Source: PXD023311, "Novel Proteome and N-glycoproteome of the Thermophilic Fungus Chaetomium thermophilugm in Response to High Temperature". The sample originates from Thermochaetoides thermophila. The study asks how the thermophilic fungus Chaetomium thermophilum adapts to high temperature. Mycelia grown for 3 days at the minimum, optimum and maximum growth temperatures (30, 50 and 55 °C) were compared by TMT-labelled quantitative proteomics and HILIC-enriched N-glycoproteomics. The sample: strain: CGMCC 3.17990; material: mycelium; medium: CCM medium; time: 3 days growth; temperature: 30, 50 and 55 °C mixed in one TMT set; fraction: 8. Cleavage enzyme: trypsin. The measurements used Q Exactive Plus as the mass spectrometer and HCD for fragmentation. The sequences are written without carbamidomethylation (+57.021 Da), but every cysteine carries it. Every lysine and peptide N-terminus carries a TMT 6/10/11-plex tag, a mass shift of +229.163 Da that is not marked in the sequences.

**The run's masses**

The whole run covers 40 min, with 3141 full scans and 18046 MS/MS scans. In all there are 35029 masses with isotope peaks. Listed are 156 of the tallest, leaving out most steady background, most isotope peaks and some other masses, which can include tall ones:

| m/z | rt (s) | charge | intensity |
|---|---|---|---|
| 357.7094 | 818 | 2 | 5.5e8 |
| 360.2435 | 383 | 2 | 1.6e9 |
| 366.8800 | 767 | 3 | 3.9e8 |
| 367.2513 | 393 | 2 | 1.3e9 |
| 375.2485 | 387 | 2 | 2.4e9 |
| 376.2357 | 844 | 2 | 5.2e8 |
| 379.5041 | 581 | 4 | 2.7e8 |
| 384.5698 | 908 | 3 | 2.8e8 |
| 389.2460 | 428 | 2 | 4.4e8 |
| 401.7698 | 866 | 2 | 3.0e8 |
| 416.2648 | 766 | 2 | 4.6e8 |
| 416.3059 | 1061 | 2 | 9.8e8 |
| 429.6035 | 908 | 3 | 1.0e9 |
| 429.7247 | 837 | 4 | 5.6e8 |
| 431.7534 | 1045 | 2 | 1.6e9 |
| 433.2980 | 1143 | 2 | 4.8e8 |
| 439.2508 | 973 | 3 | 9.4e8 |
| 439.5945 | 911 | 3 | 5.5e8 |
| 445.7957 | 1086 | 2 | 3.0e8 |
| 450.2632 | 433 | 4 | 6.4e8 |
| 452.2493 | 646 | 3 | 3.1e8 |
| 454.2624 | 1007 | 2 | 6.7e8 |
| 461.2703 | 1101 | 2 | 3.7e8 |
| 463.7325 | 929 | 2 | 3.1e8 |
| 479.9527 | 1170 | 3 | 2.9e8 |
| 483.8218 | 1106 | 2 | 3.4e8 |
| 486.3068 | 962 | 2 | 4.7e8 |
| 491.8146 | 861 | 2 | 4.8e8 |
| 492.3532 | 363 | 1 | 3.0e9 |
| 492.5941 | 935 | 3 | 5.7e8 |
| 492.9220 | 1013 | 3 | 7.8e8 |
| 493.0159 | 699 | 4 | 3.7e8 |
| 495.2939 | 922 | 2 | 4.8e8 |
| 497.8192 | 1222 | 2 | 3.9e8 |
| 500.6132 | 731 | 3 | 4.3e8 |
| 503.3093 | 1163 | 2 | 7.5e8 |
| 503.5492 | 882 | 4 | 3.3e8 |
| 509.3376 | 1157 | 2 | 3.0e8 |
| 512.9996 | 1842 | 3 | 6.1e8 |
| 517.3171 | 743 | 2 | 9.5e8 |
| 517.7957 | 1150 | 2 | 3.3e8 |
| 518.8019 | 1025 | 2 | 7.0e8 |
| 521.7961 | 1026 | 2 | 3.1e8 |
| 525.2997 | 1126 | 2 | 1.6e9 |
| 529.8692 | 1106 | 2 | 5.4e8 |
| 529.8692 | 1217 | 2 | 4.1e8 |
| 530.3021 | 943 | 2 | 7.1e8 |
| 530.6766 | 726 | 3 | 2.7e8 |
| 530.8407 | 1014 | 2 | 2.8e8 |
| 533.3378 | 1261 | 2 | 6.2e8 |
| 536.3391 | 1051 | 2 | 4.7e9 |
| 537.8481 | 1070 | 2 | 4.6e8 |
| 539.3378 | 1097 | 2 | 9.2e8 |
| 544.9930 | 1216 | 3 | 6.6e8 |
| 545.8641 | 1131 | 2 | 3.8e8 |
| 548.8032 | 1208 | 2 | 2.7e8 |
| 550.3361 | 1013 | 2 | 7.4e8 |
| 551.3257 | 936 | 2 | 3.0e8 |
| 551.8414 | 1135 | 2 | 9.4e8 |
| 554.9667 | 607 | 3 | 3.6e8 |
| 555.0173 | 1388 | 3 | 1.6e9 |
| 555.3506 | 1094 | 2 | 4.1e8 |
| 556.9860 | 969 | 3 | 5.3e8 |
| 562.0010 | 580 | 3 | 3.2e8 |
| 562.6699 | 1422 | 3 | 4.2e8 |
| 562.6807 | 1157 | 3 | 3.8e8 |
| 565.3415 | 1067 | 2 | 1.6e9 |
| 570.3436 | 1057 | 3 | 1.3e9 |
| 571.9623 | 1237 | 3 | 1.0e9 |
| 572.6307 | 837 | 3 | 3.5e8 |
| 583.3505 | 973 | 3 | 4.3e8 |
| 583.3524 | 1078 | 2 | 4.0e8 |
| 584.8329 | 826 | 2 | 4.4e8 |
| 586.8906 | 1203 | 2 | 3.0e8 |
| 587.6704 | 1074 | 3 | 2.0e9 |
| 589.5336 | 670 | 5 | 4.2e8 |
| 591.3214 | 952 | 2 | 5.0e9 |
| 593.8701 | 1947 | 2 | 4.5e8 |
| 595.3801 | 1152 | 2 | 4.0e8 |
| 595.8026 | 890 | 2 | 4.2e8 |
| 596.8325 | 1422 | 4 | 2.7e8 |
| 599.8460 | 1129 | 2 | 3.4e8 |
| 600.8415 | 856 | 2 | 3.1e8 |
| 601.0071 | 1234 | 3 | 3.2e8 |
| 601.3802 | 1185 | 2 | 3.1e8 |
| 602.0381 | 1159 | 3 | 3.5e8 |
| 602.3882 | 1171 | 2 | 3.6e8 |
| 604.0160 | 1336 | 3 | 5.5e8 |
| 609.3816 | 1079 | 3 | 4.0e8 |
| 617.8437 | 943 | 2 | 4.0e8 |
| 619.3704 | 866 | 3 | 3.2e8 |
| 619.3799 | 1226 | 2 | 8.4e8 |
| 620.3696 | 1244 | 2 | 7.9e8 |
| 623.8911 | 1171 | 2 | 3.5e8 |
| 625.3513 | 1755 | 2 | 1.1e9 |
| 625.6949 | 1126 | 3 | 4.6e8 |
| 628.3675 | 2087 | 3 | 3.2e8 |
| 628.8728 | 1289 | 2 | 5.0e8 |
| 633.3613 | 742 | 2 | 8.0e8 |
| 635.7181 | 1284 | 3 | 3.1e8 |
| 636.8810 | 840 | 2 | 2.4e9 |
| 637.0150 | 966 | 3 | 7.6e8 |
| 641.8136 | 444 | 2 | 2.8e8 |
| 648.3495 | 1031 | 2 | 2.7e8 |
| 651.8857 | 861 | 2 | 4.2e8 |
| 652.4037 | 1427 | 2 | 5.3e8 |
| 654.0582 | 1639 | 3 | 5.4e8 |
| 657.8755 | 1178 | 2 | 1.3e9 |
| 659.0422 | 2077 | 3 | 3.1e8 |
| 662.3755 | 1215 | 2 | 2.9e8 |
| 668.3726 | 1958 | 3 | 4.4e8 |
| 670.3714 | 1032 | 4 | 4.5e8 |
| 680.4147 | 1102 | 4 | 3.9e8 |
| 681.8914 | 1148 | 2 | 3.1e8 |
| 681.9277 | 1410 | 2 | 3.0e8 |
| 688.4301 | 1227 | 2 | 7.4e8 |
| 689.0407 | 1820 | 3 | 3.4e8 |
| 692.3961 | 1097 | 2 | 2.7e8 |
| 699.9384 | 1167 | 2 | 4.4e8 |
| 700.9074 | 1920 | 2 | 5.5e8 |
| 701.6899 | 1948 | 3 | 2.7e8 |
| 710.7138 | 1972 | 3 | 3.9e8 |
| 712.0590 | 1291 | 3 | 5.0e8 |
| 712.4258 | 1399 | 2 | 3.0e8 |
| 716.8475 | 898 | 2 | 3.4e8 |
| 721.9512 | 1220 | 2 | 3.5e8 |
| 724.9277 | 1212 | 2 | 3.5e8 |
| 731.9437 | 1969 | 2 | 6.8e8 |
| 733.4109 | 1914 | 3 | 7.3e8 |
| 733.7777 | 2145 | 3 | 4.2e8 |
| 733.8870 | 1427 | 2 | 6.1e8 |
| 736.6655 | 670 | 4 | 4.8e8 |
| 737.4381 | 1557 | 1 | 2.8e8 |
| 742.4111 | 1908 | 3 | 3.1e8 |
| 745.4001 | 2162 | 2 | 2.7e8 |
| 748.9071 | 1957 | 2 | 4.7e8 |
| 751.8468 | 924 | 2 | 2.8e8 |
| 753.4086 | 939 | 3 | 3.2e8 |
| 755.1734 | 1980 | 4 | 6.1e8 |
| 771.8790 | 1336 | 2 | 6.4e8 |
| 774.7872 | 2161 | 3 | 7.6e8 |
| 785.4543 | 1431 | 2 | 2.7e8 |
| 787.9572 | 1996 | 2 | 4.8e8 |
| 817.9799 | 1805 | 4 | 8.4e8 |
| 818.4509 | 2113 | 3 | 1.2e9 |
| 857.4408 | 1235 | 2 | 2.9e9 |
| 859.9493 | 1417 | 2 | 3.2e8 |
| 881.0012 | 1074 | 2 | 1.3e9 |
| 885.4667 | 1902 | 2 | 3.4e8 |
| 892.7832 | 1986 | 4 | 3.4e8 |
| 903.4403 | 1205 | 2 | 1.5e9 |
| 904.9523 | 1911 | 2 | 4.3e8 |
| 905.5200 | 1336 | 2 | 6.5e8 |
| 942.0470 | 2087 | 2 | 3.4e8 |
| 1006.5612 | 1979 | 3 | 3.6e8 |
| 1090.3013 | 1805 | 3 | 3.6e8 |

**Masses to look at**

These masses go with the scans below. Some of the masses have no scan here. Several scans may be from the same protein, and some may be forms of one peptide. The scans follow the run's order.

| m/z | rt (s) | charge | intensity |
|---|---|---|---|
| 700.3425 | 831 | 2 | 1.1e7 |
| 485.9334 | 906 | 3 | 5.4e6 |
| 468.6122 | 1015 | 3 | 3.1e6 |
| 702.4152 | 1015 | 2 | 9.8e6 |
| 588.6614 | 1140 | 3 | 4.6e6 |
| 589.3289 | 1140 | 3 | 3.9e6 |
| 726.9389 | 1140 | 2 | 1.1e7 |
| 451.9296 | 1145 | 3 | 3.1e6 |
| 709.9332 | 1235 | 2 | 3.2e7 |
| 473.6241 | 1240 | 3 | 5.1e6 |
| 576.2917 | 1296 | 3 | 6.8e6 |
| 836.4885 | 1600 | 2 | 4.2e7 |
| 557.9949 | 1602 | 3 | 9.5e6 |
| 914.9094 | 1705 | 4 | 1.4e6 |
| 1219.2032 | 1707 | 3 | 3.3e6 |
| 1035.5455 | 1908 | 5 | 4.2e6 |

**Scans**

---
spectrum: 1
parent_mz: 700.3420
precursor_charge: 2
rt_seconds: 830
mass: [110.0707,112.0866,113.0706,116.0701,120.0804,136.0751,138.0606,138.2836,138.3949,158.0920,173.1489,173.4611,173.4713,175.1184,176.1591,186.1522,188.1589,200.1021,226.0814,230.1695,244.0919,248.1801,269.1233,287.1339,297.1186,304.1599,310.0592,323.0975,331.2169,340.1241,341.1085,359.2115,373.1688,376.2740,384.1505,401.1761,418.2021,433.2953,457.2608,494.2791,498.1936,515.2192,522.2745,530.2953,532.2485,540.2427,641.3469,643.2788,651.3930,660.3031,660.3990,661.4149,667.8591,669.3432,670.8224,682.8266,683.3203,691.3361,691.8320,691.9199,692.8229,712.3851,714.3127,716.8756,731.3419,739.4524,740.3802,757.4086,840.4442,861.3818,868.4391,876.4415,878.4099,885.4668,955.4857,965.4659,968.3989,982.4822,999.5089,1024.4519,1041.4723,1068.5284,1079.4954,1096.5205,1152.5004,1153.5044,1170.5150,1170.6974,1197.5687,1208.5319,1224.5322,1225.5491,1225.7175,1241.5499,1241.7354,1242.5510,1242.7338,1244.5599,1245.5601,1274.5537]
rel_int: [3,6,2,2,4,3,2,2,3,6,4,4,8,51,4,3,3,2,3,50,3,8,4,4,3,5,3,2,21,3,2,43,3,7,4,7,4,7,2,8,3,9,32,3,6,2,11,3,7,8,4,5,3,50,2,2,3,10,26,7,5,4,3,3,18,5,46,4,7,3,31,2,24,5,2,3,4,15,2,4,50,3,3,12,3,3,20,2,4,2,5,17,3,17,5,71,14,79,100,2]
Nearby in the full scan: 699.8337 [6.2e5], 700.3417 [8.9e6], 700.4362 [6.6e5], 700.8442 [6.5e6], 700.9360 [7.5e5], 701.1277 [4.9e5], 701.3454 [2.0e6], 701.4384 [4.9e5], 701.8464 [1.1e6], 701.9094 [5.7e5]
Annotated peaks: 175.12 y1, 304.16 y2, 418.20 y3, 532.25 y4, 660.30 y5, 731.34 y6, 878.41 y7, 1041.47 y8, 359.21 b1, 522.27 b2, 669.34 b3, 740.38 b4, 868.44 b5, 982.48 b6, 1096.52 b7, 158.09 y1-NH3, 287.13 y2-NH3, 401.18 y3-NH3, 515.22 y4-NH3, 643.28 y5-NH3, 714.31 y6-NH3, 861.38 y7-NH3, 1024.45 y8-NH3, 1079.50 b7-NH3, 1208.53 b8-NH3, 331.22 a1, 494.28 a2, 641.35 a3, 712.39 a4, 840.44 a5, 1068.53 a7, 691.34 p-H2O^2, 691.83 p-NH3^2, 200.10 int AQ, 226.08 int NE-H2O, 244.09 int NE, 112.09 imm(R-NH3), 120.08 imm(F), 136.08 imm(Y), 230.17 tag ion
What it could be:
* EYFAQNNER, probability 99%
Source protein: Putative pre-mRNA splicing protein (CTHT_0006330, G0RYD8, Chaetomium thermophilum)

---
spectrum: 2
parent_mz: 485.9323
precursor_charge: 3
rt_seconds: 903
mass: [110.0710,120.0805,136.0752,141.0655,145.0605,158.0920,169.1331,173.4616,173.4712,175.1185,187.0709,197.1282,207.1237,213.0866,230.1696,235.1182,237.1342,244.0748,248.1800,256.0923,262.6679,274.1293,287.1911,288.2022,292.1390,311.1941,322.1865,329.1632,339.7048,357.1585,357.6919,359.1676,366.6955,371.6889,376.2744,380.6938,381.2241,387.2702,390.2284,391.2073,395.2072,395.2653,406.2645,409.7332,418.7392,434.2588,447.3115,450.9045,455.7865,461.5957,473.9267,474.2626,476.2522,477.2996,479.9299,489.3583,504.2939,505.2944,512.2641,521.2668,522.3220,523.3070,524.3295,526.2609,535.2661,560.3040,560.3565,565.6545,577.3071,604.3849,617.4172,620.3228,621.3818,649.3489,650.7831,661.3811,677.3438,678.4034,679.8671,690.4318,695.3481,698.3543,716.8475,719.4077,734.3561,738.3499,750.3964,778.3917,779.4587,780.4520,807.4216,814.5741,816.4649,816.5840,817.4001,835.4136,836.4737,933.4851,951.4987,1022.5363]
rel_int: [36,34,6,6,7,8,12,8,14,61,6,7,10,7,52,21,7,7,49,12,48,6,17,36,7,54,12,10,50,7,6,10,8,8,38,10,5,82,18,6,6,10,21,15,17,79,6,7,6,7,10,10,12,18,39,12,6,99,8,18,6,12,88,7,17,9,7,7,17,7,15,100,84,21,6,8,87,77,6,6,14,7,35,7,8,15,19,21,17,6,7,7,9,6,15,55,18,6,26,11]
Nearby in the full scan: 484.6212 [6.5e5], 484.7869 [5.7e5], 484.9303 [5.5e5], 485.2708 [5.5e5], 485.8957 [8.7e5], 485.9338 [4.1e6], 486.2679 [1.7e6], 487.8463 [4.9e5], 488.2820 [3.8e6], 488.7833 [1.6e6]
Annotated peaks: 175.12 y1, 288.20 y2, 678.40 y5, 339.70 y5^2, 390.23 y6^2, 836.47 y7, 418.74 y7^2, 620.32 b4, 677.34 b5, 778.39 b6, 158.09 y1-NH3, 381.22 y6-H2O^2, 409.73 y7-H2O^2, 479.93 p-H2O^3, 136.08 imm(Y), 230.17 tag ion
What it could be:
* TAM(ox)AGTNLYIR, probability 70%
Source protein: 3-hydroxy-3-methylglutaryl coenzyme A reductase (CTHT_0055290, G0SBZ0, Chaetomium thermophilum), if the peptide is right

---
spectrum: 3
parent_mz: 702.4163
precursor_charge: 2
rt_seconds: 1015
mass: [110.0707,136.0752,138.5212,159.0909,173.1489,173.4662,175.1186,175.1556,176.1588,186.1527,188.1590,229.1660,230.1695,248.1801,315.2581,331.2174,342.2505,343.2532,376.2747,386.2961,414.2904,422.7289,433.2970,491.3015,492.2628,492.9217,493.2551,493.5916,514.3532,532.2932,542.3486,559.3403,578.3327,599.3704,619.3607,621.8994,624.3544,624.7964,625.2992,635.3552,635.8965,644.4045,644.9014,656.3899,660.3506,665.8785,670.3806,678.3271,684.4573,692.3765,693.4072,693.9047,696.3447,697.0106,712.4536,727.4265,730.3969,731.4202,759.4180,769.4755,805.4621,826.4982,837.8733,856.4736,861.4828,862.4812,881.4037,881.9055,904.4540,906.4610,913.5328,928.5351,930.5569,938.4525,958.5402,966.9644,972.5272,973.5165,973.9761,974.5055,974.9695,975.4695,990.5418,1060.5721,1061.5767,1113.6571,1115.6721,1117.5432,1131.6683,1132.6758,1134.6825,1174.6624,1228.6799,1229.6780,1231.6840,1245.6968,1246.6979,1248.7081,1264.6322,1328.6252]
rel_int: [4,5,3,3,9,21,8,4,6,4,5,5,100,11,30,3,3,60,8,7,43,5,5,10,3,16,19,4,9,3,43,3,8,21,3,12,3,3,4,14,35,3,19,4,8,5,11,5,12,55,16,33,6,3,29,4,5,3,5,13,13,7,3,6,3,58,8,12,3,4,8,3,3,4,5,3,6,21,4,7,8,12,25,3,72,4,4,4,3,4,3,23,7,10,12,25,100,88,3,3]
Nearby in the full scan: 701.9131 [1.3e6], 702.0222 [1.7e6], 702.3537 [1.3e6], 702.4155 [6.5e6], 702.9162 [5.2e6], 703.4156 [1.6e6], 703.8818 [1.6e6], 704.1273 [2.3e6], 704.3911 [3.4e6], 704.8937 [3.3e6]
Annotated peaks: 491.30 y2, 578.33 y3, 635.36 y4, 692.38 y5, 805.46 y6, 862.48 y7, 990.54 y8, 1061.58 y9, 343.25 b1, 414.29 b2, 542.35 b3, 599.37 b4, 712.45 b5, 769.48 b6, 826.50 b7, 913.53 b8, 635.90 b9^2, 972.53 y8-H2O, 973.52 y8-NH3, 315.26 a1, 386.30 a2, 514.35 a3, 684.46 a5, 693.41 p-H2O^2, 693.90 p-NH3^2, 559.34 int GGSK, 230.17 tag ion
What it could be:
* LAQGLGGSKD, probability 99%
Source protein: Uncharacterized protein (CTHT_0063700, G0SEG8, Chaetomium thermophilum)

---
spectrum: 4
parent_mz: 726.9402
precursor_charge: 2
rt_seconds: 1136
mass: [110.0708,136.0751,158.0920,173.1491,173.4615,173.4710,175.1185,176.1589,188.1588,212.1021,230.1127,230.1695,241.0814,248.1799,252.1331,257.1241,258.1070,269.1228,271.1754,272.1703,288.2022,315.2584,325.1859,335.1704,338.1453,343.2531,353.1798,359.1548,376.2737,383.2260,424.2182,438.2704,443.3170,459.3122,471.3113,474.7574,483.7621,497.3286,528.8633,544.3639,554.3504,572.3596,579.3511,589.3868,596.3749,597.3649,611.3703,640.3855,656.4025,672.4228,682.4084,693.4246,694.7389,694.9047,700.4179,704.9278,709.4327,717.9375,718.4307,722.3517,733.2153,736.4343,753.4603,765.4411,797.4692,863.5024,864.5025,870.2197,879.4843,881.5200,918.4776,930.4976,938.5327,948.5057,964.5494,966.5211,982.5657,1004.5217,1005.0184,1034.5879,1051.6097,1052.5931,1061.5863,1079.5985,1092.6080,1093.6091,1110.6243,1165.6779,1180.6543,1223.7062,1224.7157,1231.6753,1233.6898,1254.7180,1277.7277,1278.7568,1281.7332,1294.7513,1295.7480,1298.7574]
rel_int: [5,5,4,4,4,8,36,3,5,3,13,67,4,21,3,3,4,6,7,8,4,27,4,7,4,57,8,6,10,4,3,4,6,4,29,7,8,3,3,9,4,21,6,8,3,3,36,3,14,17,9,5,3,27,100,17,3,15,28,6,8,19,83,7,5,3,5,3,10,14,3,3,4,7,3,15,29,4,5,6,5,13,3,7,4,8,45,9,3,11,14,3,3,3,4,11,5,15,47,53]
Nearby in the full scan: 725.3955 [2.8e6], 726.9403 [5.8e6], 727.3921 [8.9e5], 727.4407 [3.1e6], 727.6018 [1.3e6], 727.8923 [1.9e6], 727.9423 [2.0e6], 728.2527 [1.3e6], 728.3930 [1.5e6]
Annotated peaks: 175.12 y1, 288.20 y2, 656.40 y6, 753.46 y7, 881.52 y8, 982.57 y9, 1110.62 y10, 343.25 b1, 471.31 b2, 572.36 b3, 700.42 b4, 797.47 b5, 1052.59 b8, 1165.68 b9, 1278.76 b10, 158.09 y1-NH3, 271.18 y2-NH3, 736.43 y7-NH3, 863.50 y8-H2O, 964.55 y9-H2O, 1092.61 y10-H2O, 554.35 b3-H2O, 682.41 b4-H2O, 1034.59 b8-H2O, 315.26 a1, 443.32 a2, 544.36 a3, 672.42 a4, 717.94 p-H2O^2, 718.43 p-NH3^2, 212.10 int QT-H2O, 230.11 int QT, 252.13 int PPG, 353.18 int PPGT, 424.22 int TQPP, 579.35 int PPGTIL, 230.17 tag ion
What it could be:
* LQTQPPGTILR, probability 99%
Source protein: Vacuolar protein sorting-associated protein 27 (CTHT_0044300, G0S926, Chaetomium thermophilum)

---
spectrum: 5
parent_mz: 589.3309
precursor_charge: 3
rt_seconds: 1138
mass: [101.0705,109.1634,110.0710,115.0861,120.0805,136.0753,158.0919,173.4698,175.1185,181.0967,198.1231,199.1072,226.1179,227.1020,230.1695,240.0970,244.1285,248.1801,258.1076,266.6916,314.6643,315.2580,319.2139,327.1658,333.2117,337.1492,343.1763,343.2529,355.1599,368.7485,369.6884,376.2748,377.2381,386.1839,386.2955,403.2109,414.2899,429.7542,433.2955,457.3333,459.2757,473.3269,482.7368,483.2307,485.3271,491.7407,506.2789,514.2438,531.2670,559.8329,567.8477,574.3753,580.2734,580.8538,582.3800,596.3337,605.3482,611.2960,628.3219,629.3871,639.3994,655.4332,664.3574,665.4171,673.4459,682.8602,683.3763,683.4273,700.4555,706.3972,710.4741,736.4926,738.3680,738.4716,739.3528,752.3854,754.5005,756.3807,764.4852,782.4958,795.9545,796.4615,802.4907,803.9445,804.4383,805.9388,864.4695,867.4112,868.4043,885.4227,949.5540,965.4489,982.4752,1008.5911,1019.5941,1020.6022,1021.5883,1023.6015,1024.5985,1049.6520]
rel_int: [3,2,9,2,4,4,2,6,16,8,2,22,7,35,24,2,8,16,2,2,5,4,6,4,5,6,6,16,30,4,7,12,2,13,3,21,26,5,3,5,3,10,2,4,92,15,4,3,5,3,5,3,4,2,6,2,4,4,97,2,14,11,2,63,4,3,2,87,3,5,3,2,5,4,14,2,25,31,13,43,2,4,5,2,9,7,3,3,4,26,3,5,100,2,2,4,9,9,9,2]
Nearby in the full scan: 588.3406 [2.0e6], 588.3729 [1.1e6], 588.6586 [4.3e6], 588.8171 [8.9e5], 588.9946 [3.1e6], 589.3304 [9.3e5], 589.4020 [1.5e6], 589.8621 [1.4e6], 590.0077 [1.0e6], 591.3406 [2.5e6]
Annotated peaks: 175.12 y1, 403.21 y3, 531.27 y4, 628.32 y5, 314.66 y5^2, 756.38 y6, 885.42 y7, 982.48 y8, 491.74 y8^2, 343.25 b1, 414.29 b2, 485.33 b3, 582.38 b4, 683.43 b5, 782.50 b6, 1008.59 b8, 158.09 y1-NH3, 386.18 y3-NH3, 514.24 y4-NH3, 611.30 y5-NH3, 739.35 y6-NH3, 867.41 y7-H2O, 868.40 y7-NH3, 965.45 y8-NH3, 482.74 y8-H2O^2, 483.23 y8-NH3^2, 665.42 b5-H2O, 764.49 b6-H2O, 315.26 a1, 386.30 a2, 457.33 a3, 655.43 a5, 754.50 a6, 181.10 int PT-H2O, 198.12 int QP-CO, 199.11 int PT, 226.12 int QP, 227.10 int PE, 240.10 int EQ-H2O, 258.11 int EQ, 337.15 int PEQ-H2O, 355.16 int PEQ, 580.27 int PEQPQ, 101.07 imm(Q), 230.17 tag ion
What it could be:
* LAAPTVPEQPQPMR as its M+2 isotope, probability 99%
Source protein: 3-hydroxy-3-methylglutaryl coenzyme A reductase (CTHT_0055290, G0SBZ0, Chaetomium thermophilum)

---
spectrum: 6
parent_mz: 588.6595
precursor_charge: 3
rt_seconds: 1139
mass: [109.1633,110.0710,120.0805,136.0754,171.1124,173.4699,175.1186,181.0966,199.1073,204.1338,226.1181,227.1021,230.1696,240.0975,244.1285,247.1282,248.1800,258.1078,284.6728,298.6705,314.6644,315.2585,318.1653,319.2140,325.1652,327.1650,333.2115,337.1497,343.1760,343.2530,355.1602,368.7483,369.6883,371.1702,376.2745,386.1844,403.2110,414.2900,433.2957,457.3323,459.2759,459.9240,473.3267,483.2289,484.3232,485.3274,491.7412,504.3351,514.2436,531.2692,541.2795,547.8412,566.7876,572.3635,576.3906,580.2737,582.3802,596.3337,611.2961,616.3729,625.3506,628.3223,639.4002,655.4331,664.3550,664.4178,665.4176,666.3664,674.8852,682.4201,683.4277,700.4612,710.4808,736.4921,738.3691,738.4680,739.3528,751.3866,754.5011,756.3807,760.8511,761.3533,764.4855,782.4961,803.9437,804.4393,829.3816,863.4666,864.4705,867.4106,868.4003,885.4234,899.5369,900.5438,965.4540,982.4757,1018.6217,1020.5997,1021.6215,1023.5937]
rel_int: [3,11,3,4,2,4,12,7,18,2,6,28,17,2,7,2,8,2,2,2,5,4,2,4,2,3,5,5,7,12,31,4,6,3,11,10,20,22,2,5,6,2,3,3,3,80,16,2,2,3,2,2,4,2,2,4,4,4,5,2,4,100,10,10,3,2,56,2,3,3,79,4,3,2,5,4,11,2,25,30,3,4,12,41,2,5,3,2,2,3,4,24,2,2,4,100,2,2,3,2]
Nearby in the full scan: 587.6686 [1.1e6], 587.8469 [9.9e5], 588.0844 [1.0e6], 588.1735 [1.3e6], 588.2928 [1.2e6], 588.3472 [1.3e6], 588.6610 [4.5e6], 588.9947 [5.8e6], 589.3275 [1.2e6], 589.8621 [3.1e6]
Annotated peaks: 175.12 y1, 403.21 y3, 531.27 y4, 628.32 y5, 314.66 y5^2, 756.38 y6, 885.42 y7, 982.48 y8, 491.74 y8^2, 541.28 y9^2, 343.25 b1, 414.29 b2, 485.33 b3, 582.38 b4, 683.43 b5, 782.50 b6, 386.18 y3-NH3, 514.24 y4-NH3, 611.30 y5-NH3, 739.35 y6-NH3, 867.41 y7-H2O, 868.40 y7-NH3, 965.45 y8-NH3, 483.23 y8-NH3^2, 665.42 b5-H2O, 764.49 b6-H2O, 315.26 a1, 457.33 a3, 655.43 a5, 754.50 a6, 171.11 int PT-CO, 181.10 int PT-H2O, 199.11 int PT, 226.12 int QP, 227.10 int PE, 240.10 int EQ-H2O, 258.11 int EQ, 337.15 int PEQ-H2O, 355.16 int PEQ, 580.27 int PEQPQ, 230.17 tag ion
What it could be:
* LAAPTVPEQPQPMR, probability 99%
Source protein: 3-hydroxy-3-methylglutaryl coenzyme A reductase (CTHT_0055290, G0SBZ0, Chaetomium thermophilum)

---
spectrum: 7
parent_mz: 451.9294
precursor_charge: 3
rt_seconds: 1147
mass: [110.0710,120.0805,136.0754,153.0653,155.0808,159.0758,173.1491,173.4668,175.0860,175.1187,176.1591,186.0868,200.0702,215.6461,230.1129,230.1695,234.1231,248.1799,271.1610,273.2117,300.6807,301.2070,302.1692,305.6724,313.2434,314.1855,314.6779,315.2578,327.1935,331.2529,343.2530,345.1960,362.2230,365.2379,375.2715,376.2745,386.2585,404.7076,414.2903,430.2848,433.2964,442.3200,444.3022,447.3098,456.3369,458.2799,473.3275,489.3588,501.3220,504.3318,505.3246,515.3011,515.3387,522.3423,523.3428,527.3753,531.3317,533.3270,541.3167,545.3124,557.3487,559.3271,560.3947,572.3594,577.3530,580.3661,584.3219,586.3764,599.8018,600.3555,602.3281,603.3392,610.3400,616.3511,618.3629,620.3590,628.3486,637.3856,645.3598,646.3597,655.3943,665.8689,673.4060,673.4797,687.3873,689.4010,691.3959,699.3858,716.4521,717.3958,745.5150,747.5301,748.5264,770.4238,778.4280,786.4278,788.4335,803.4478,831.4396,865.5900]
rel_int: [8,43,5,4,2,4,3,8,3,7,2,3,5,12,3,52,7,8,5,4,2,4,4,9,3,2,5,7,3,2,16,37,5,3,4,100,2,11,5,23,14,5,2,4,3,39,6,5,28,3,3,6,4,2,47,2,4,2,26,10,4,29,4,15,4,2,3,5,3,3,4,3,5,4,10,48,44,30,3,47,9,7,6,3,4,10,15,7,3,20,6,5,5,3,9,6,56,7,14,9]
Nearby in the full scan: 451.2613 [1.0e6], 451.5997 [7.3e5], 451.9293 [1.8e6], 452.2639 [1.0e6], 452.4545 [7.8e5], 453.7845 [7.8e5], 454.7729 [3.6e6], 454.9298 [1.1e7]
Annotated peaks: 376.27 y1, 523.34 y2, 637.39 y3, 345.20 b1, 458.28 b2, 559.33 b3, 646.36 b4, 717.40 b5, 831.44 b6, 620.36 y3-NH3, 691.40 y4-NH3, 778.43 y5-NH3, 541.32 b3-H2O, 628.35 b4-H2O, 699.39 b5-H2O, 430.28 a2, 531.33 a3, 618.36 a4, 689.40 a5, 803.45 a6, 159.08 int SA, 186.09 int AN, 302.17 int ITS, 120.08 imm(F), 230.17 tag ion
What it could be:
* DITSANFK, probability 95%
Source protein: DUF1996 domain-containing protein (CTHT_0065220, G0SG66, Chaetomium thermophilum)

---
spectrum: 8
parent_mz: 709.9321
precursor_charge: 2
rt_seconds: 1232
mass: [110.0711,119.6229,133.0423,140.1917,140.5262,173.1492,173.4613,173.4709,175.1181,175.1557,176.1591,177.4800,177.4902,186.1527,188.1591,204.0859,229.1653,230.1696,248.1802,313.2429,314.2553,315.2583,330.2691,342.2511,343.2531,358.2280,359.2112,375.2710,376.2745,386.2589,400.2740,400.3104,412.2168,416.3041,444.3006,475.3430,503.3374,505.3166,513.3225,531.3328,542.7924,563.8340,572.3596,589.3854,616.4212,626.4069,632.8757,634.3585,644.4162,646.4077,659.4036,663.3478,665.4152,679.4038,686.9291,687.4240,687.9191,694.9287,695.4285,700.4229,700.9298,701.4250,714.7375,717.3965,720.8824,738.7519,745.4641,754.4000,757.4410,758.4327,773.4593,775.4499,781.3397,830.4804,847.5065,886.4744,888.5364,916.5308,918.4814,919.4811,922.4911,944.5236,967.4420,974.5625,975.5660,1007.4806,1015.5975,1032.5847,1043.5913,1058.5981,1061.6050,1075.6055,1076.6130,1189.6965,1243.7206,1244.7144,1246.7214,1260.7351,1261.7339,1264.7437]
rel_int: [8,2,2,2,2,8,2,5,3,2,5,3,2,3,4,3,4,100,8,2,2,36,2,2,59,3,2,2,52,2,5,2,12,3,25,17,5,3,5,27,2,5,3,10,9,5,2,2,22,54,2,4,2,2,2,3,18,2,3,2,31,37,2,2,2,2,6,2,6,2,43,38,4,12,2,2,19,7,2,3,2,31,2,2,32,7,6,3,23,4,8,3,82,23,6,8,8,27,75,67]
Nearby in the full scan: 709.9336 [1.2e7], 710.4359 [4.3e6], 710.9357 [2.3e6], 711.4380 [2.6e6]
Annotated peaks: 376.27 y1, 475.34 y2, 589.39 y3, 646.41 y4, 775.45 y5, 888.54 y6, 975.57 y7, 1076.61 y8, 343.25 b1, 444.30 b2, 531.33 b3, 644.42 b4, 773.46 b5, 830.48 b6, 944.52 b7, 1043.59 b8, 572.36 y3-NH3, 757.44 y5-H2O, 1058.60 y8-H2O, 513.32 b3-H2O, 626.41 b4-H2O, 315.26 a1, 416.30 a2, 503.34 a3, 616.42 a4, 745.46 a5, 916.53 a7, 1015.60 a8, 700.93 p-H2O^2, 701.43 p-NH3^2, 230.17 tag ion
What it could be:
* ITSLEGNVK, probability 99%
Source protein: Exo-beta-1,3-glucanase-like protein (CTHT_0043120, G0SAQ5, Chaetomium thermophilum)

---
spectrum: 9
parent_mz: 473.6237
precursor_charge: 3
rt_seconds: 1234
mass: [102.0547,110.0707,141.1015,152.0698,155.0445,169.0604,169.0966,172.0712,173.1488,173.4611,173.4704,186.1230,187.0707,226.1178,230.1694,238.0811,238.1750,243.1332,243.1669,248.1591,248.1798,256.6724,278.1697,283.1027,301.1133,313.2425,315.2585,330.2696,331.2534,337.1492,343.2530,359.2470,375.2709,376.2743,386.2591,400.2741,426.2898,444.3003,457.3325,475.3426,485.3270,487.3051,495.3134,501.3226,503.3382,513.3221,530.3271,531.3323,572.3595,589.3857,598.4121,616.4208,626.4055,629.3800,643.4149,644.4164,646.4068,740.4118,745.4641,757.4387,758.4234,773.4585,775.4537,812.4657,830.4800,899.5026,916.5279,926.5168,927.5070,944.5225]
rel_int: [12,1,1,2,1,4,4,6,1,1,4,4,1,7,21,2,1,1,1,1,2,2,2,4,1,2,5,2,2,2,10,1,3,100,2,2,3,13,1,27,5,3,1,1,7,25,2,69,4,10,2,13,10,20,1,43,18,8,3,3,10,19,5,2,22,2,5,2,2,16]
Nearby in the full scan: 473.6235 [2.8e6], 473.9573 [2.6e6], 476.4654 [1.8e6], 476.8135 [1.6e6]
Same neutral mass as scan 8, at another charge and at about the same time. Recurring here: that scan's b5, b6, b7, y1, y2, y3, y4 and y5.
Annotated peaks: 376.27 y1, 475.34 y2, 238.18 y2^2, 589.39 y3, 646.41 y4, 775.45 y5, 343.25 b1, 444.30 b2, 531.33 b3, 644.42 b4, 773.46 b5, 830.48 b6, 944.52 b7, 359.25 y1-NH3, 457.33 y2-H2O, 572.36 y3-NH3, 629.38 y4-NH3, 757.44 y5-H2O, 758.42 y5-NH3, 426.29 b2-H2O, 513.32 b3-H2O, 626.41 b4-H2O, 812.47 b6-H2O, 926.52 b7-H2O, 315.26 a1, 503.34 a3, 616.42 a4, 745.46 a5, 916.53 a7, 169.06 int EG-H2O, 172.07 int GN, 187.07 int EG, 243.13 int LE, 283.10 int EGN-H2O, 301.11 int EGN, 102.05 imm(E), 230.17 tag ion
What it could be:
* ITSLEGNVK, probability 99%
Source protein: Exo-beta-1,3-glucanase-like protein (CTHT_0043120, G0SAQ5, Chaetomium thermophilum)

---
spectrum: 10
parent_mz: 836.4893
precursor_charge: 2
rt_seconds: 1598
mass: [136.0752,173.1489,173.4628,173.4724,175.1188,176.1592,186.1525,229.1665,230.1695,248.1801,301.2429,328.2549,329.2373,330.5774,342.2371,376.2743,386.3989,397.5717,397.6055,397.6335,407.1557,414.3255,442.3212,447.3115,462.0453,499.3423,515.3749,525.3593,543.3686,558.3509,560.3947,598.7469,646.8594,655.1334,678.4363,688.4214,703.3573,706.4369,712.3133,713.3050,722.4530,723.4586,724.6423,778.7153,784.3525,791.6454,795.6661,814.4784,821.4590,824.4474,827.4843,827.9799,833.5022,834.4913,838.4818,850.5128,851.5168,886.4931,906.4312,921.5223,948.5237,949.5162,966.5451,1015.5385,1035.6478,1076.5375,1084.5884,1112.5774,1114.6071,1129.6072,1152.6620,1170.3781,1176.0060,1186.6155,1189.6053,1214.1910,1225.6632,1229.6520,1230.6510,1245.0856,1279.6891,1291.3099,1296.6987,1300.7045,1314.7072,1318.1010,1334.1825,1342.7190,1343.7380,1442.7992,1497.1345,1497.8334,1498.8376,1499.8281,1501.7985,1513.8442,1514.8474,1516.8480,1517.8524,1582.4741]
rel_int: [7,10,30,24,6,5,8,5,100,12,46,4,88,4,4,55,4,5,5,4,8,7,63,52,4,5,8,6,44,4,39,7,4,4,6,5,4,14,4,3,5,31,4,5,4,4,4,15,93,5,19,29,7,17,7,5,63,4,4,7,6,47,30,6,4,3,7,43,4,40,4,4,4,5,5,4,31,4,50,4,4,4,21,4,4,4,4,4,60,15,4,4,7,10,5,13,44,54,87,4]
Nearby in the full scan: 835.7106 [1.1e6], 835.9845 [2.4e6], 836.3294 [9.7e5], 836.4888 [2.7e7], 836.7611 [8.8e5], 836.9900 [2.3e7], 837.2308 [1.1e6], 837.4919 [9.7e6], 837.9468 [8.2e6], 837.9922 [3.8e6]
Annotated peaks: 376.27 y1, 447.31 y2, 560.39 y3, 723.46 y4, 851.52 y5, 966.55 y6, 1129.61 y7, 1230.65 y8, 1343.74 y9, 329.24 b1, 442.32 b2, 543.37 b3, 706.44 b4, 821.46 b5, 949.52 b6, 1112.58 b7, 1225.66 b8, 1296.70 b9, 834.49 y5-NH3, 948.52 y6-H2O, 525.36 b3-H2O, 688.42 b4-H2O, 301.24 a1, 414.33 a2, 515.37 a3, 678.44 a4, 921.52 a6, 1084.59 a7, 827.48 p-H2O^2, 827.98 p-NH3^2, 407.16 int YDQ, 136.08 imm(Y), 230.17 tag ion
What it could be:
* VLTYDQYLAK, probability 99%
Source protein: Hyaluronan/mRNA-binding protein domain-containing protein (CTHT_0022330, G0S428, Chaetomium thermophilum)

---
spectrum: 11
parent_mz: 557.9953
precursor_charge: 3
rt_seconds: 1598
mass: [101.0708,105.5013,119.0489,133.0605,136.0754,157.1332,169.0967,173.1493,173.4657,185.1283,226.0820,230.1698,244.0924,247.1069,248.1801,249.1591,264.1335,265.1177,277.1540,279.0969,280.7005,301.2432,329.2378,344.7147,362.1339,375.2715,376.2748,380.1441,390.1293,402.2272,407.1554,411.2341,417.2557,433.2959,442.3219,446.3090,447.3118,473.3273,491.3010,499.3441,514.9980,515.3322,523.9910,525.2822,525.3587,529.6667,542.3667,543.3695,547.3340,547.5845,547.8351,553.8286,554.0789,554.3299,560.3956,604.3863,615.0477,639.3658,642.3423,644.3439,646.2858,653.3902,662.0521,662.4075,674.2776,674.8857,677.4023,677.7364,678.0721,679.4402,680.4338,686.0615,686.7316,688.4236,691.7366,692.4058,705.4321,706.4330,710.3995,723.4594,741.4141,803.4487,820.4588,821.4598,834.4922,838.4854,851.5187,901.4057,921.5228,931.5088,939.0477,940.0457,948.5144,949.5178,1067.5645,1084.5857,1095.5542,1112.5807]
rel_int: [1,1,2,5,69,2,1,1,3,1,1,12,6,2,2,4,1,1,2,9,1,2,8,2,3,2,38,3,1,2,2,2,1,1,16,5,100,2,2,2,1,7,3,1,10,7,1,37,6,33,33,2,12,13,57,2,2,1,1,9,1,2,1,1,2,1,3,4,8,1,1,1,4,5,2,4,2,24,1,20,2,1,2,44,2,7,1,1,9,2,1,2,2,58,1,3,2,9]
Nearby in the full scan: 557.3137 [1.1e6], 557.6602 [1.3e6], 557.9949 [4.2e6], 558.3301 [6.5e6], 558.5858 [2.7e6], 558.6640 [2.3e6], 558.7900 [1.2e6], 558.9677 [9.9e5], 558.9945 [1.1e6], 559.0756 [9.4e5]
The same neutral mass as scan 10, at another charge and at about the same time. Recurring here: scan 10's b5, b6, b7, y1, y2, y3, y4 and y5.
Annotated peaks: 376.27 y1, 447.31 y2, 560.40 y3, 280.70 y3^2, 723.46 y4, 851.52 y5, 329.24 b1, 442.32 b2, 543.37 b3, 706.43 b4, 821.46 b5, 949.52 b6, 1112.58 b7, 834.49 y5-NH3, 525.36 b3-H2O, 688.42 b4-H2O, 803.45 b5-H2O, 931.51 b6-H2O, 1095.55 b7-NH3, 301.24 a1, 921.52 a6, 1084.59 a7, 157.13 int LA-CO, 185.13 int LA, 244.09 int DQ, 247.11 int TY-H2O, 249.16 int YL-CO, 265.12 int TY, 277.15 int YL, 279.10 int YD, 362.13 int TYD-H2O, 380.14 int TYD, 407.16 int YDQ, 101.07 imm(Q), 136.08 imm(Y), 230.17 tag ion
What it could be:
* VLTYDQYLAK, probability 99%
Source protein: Hyaluronan/mRNA-binding protein domain-containing protein (CTHT_0022330, G0S428, Chaetomium thermophilum)

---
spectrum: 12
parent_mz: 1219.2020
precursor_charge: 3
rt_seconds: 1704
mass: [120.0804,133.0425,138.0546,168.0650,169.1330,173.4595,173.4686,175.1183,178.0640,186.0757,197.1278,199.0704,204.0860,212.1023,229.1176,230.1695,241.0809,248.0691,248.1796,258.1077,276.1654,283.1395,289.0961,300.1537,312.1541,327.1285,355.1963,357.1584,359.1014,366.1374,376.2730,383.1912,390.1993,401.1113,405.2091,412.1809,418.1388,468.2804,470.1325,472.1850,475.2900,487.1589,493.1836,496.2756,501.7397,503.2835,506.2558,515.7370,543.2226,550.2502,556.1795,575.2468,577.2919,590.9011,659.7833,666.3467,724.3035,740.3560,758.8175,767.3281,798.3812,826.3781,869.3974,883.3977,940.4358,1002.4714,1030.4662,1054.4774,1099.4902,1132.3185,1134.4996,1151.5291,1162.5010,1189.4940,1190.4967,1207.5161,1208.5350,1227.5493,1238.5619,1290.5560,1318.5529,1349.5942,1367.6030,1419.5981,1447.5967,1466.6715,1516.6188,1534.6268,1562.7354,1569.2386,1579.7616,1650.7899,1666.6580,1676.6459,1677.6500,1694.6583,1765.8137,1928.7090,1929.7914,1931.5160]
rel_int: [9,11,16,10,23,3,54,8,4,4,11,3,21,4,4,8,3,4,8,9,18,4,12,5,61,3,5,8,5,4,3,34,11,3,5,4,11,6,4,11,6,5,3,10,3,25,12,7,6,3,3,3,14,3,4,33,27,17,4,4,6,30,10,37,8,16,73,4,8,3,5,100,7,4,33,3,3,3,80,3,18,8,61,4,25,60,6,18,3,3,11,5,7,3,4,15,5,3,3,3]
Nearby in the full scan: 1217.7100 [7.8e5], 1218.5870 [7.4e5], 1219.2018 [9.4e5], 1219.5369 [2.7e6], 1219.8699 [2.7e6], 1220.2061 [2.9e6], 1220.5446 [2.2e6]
Annotated peaks: 175.12 y1, 276.17 y2, 405.21 y3, 506.26 y4, 577.29 y5, 740.36 y6, 869.40 y7, 940.44 y8, 1054.48 y9, 1151.53 y10, 1238.56 y11, 1367.60 y12, 1466.67 y13, 1579.76 y14, 1650.79 y15, 1765.81 y16, 390.20 b1, 503.28 b2, 666.35 b3, 826.38 b4, 883.40 b5, 1030.47 b6, 1190.50 b7, 1318.55 b8, 1447.60 b9, 1534.63 b10, 1694.66 b11, 1134.50 y10-NH3, 1349.59 y12-H2O, 1562.74 y14-NH3, 1516.62 b10-H2O, 1676.65 b11-H2O, 475.29 a2, 798.38 a4, 1002.47 a6, 1162.50 a7, 1290.56 a8, 1419.60 a9, 1666.66 a11, 169.13 int PV-CO, 197.13 int PV, 212.10 int PN, 229.12 int VE, 248.07 int SC, 258.11 int QE, 283.14 int PNA, 289.10 int CQ, 300.15 int DAI, 312.15 int PVD, 357.16 int CPV, 383.19 int PVDA, 412.18 int PNAE, 418.14 int CQE, 472.19 int CPVD, 493.18 int GFCQ, 496.28 int PVDAI, 575.25 int PNAEY, 120.08 imm(F), 133.04 imm(C(cam)), 230.17 tag ion, 1677.65 b11-H2O+i
What it could be:
* CIYCGFCQESCPVDAIVESPNAEYATETR, probability 99%
Source protein: Oxidoreductase-like protein (CTHT_0050220, G0SBG8, Chaetomium thermophilum)

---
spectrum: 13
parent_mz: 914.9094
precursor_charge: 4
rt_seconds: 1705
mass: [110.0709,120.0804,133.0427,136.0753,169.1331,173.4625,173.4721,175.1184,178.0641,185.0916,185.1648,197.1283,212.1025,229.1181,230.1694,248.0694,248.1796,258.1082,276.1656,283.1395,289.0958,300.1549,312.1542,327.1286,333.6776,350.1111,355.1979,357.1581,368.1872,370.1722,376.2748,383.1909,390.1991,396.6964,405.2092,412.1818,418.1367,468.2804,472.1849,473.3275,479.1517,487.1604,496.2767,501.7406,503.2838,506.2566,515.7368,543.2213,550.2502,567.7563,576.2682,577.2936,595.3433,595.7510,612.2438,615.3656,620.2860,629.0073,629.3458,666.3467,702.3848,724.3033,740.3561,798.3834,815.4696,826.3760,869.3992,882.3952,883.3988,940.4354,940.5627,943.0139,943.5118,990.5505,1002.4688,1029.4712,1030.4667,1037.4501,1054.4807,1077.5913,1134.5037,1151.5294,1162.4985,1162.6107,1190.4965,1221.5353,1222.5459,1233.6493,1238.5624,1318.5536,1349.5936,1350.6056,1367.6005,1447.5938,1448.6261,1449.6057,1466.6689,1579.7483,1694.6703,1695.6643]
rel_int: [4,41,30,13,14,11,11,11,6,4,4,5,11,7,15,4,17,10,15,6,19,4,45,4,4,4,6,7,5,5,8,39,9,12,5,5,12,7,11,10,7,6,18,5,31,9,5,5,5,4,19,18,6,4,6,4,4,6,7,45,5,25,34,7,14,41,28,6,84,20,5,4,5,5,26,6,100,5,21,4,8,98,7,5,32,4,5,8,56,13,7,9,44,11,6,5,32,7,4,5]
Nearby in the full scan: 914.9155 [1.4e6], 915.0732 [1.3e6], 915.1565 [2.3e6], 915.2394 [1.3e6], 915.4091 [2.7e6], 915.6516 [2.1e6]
Annotated peaks: 175.12 y1, 276.17 y2, 405.21 y3, 506.26 y4, 577.29 y5, 740.36 y6, 869.40 y7, 940.44 y8, 1054.48 y9, 1151.53 y10, 576.27 y10^2, 1238.56 y11, 1367.60 y12, 1466.67 y13, 1579.75 y14, 390.20 b1, 503.28 b2, 666.35 b3, 826.38 b4, 883.40 b5, 1030.47 b6, 1190.50 b7, 1318.55 b8, 1447.59 b9, 1694.67 b11, 1037.45 y9-NH3, 1134.50 y10-NH3, 567.76 y10-NH3^2, 1221.54 y11-NH3, 1349.59 y12-H2O, 798.38 a4, 1002.47 a6, 1162.50 a7, 169.13 int PV-CO, 185.09 int SP, 197.13 int PV, 212.10 int PN, 229.12 int VE, 248.07 int SC, 258.11 int QE, 283.14 int PNA, 289.10 int CQ, 300.15 int DAI, 312.15 int PVD, 357.16 int CPV, 370.17 int SPNA, 383.19 int PVDA, 412.18 int PNAE, 418.14 int CQE, 472.18 int CPVD, 496.28 int PVDAI, 595.34 int PVDAIV, 120.08 imm(F), 133.04 imm(C(cam)), 136.08 imm(Y), 230.17 tag ion, 1222.55 y11-NH3+i, 1350.61 y12-H2O+i, 1695.66 b11+i
What it could be:
* CIYCGFCQESCPVDAIVESPNAEYATETR as its M+1 isotope, probability 99%
Source protein: Oxidoreductase-like protein (CTHT_0050220, G0SBG8, Chaetomium thermophilum)

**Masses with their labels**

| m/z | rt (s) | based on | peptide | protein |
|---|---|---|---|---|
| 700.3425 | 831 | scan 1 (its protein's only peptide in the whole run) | EYFAQNNER | Putative pre-mRNA splicing protein (G0RYD8) (rests on one peptide) |
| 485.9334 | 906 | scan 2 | TAM(ox)AGTNLYIR (uncertain) | 3-hydroxy-3-methylglutaryl coenzyme A reductase (G0SBZ0), if the peptide is right |
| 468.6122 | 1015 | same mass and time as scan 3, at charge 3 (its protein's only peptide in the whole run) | LAQGLGGSKD | Uncharacterized protein (G0SEG8) (rests on one peptide) |
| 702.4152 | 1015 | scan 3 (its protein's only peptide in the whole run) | LAQGLGGSKD | Uncharacterized protein (G0SEG8) (rests on one peptide) |
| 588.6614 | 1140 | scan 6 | LAAPTVPEQPQPMR | 3-hydroxy-3-methylglutaryl coenzyme A reductase (G0SBZ0) |
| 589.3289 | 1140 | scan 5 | LAAPTVPEQPQPMR as its M+2 isotope | 3-hydroxy-3-methylglutaryl coenzyme A reductase (G0SBZ0) |
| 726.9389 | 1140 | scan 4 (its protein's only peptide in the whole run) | LQTQPPGTILR | Vacuolar protein sorting-associated protein 27 (G0S926) (rests on one peptide) |
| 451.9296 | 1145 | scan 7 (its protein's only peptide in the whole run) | DITSANFK | DUF1996 domain-containing protein (G0SG66) (rests on one peptide) |
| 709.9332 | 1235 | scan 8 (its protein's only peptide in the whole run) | ITSLEGNVK | Exo-beta-1,3-glucanase-like protein (G0SAQ5) (rests on one peptide) |
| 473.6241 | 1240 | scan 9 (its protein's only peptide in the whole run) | ITSLEGNVK | Exo-beta-1,3-glucanase-like protein (G0SAQ5) (rests on one peptide) |
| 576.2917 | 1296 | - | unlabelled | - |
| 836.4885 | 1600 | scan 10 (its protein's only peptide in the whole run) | VLTYDQYLAK | Hyaluronan/mRNA-binding protein domain-containing protein (G0S428) (rests on one peptide) |
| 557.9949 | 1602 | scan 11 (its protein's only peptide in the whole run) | VLTYDQYLAK | Hyaluronan/mRNA-binding protein domain-containing protein (G0S428) (rests on one peptide) |
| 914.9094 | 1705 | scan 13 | CIYCGFCQESCPVDAIVESPNAEYATETR as its M+1 isotope | Oxidoreductase-like protein (G0SBG8) |
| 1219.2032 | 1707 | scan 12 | CIYCGFCQESCPVDAIVESPNAEYATETR | Oxidoreductase-like protein (G0SBG8) |
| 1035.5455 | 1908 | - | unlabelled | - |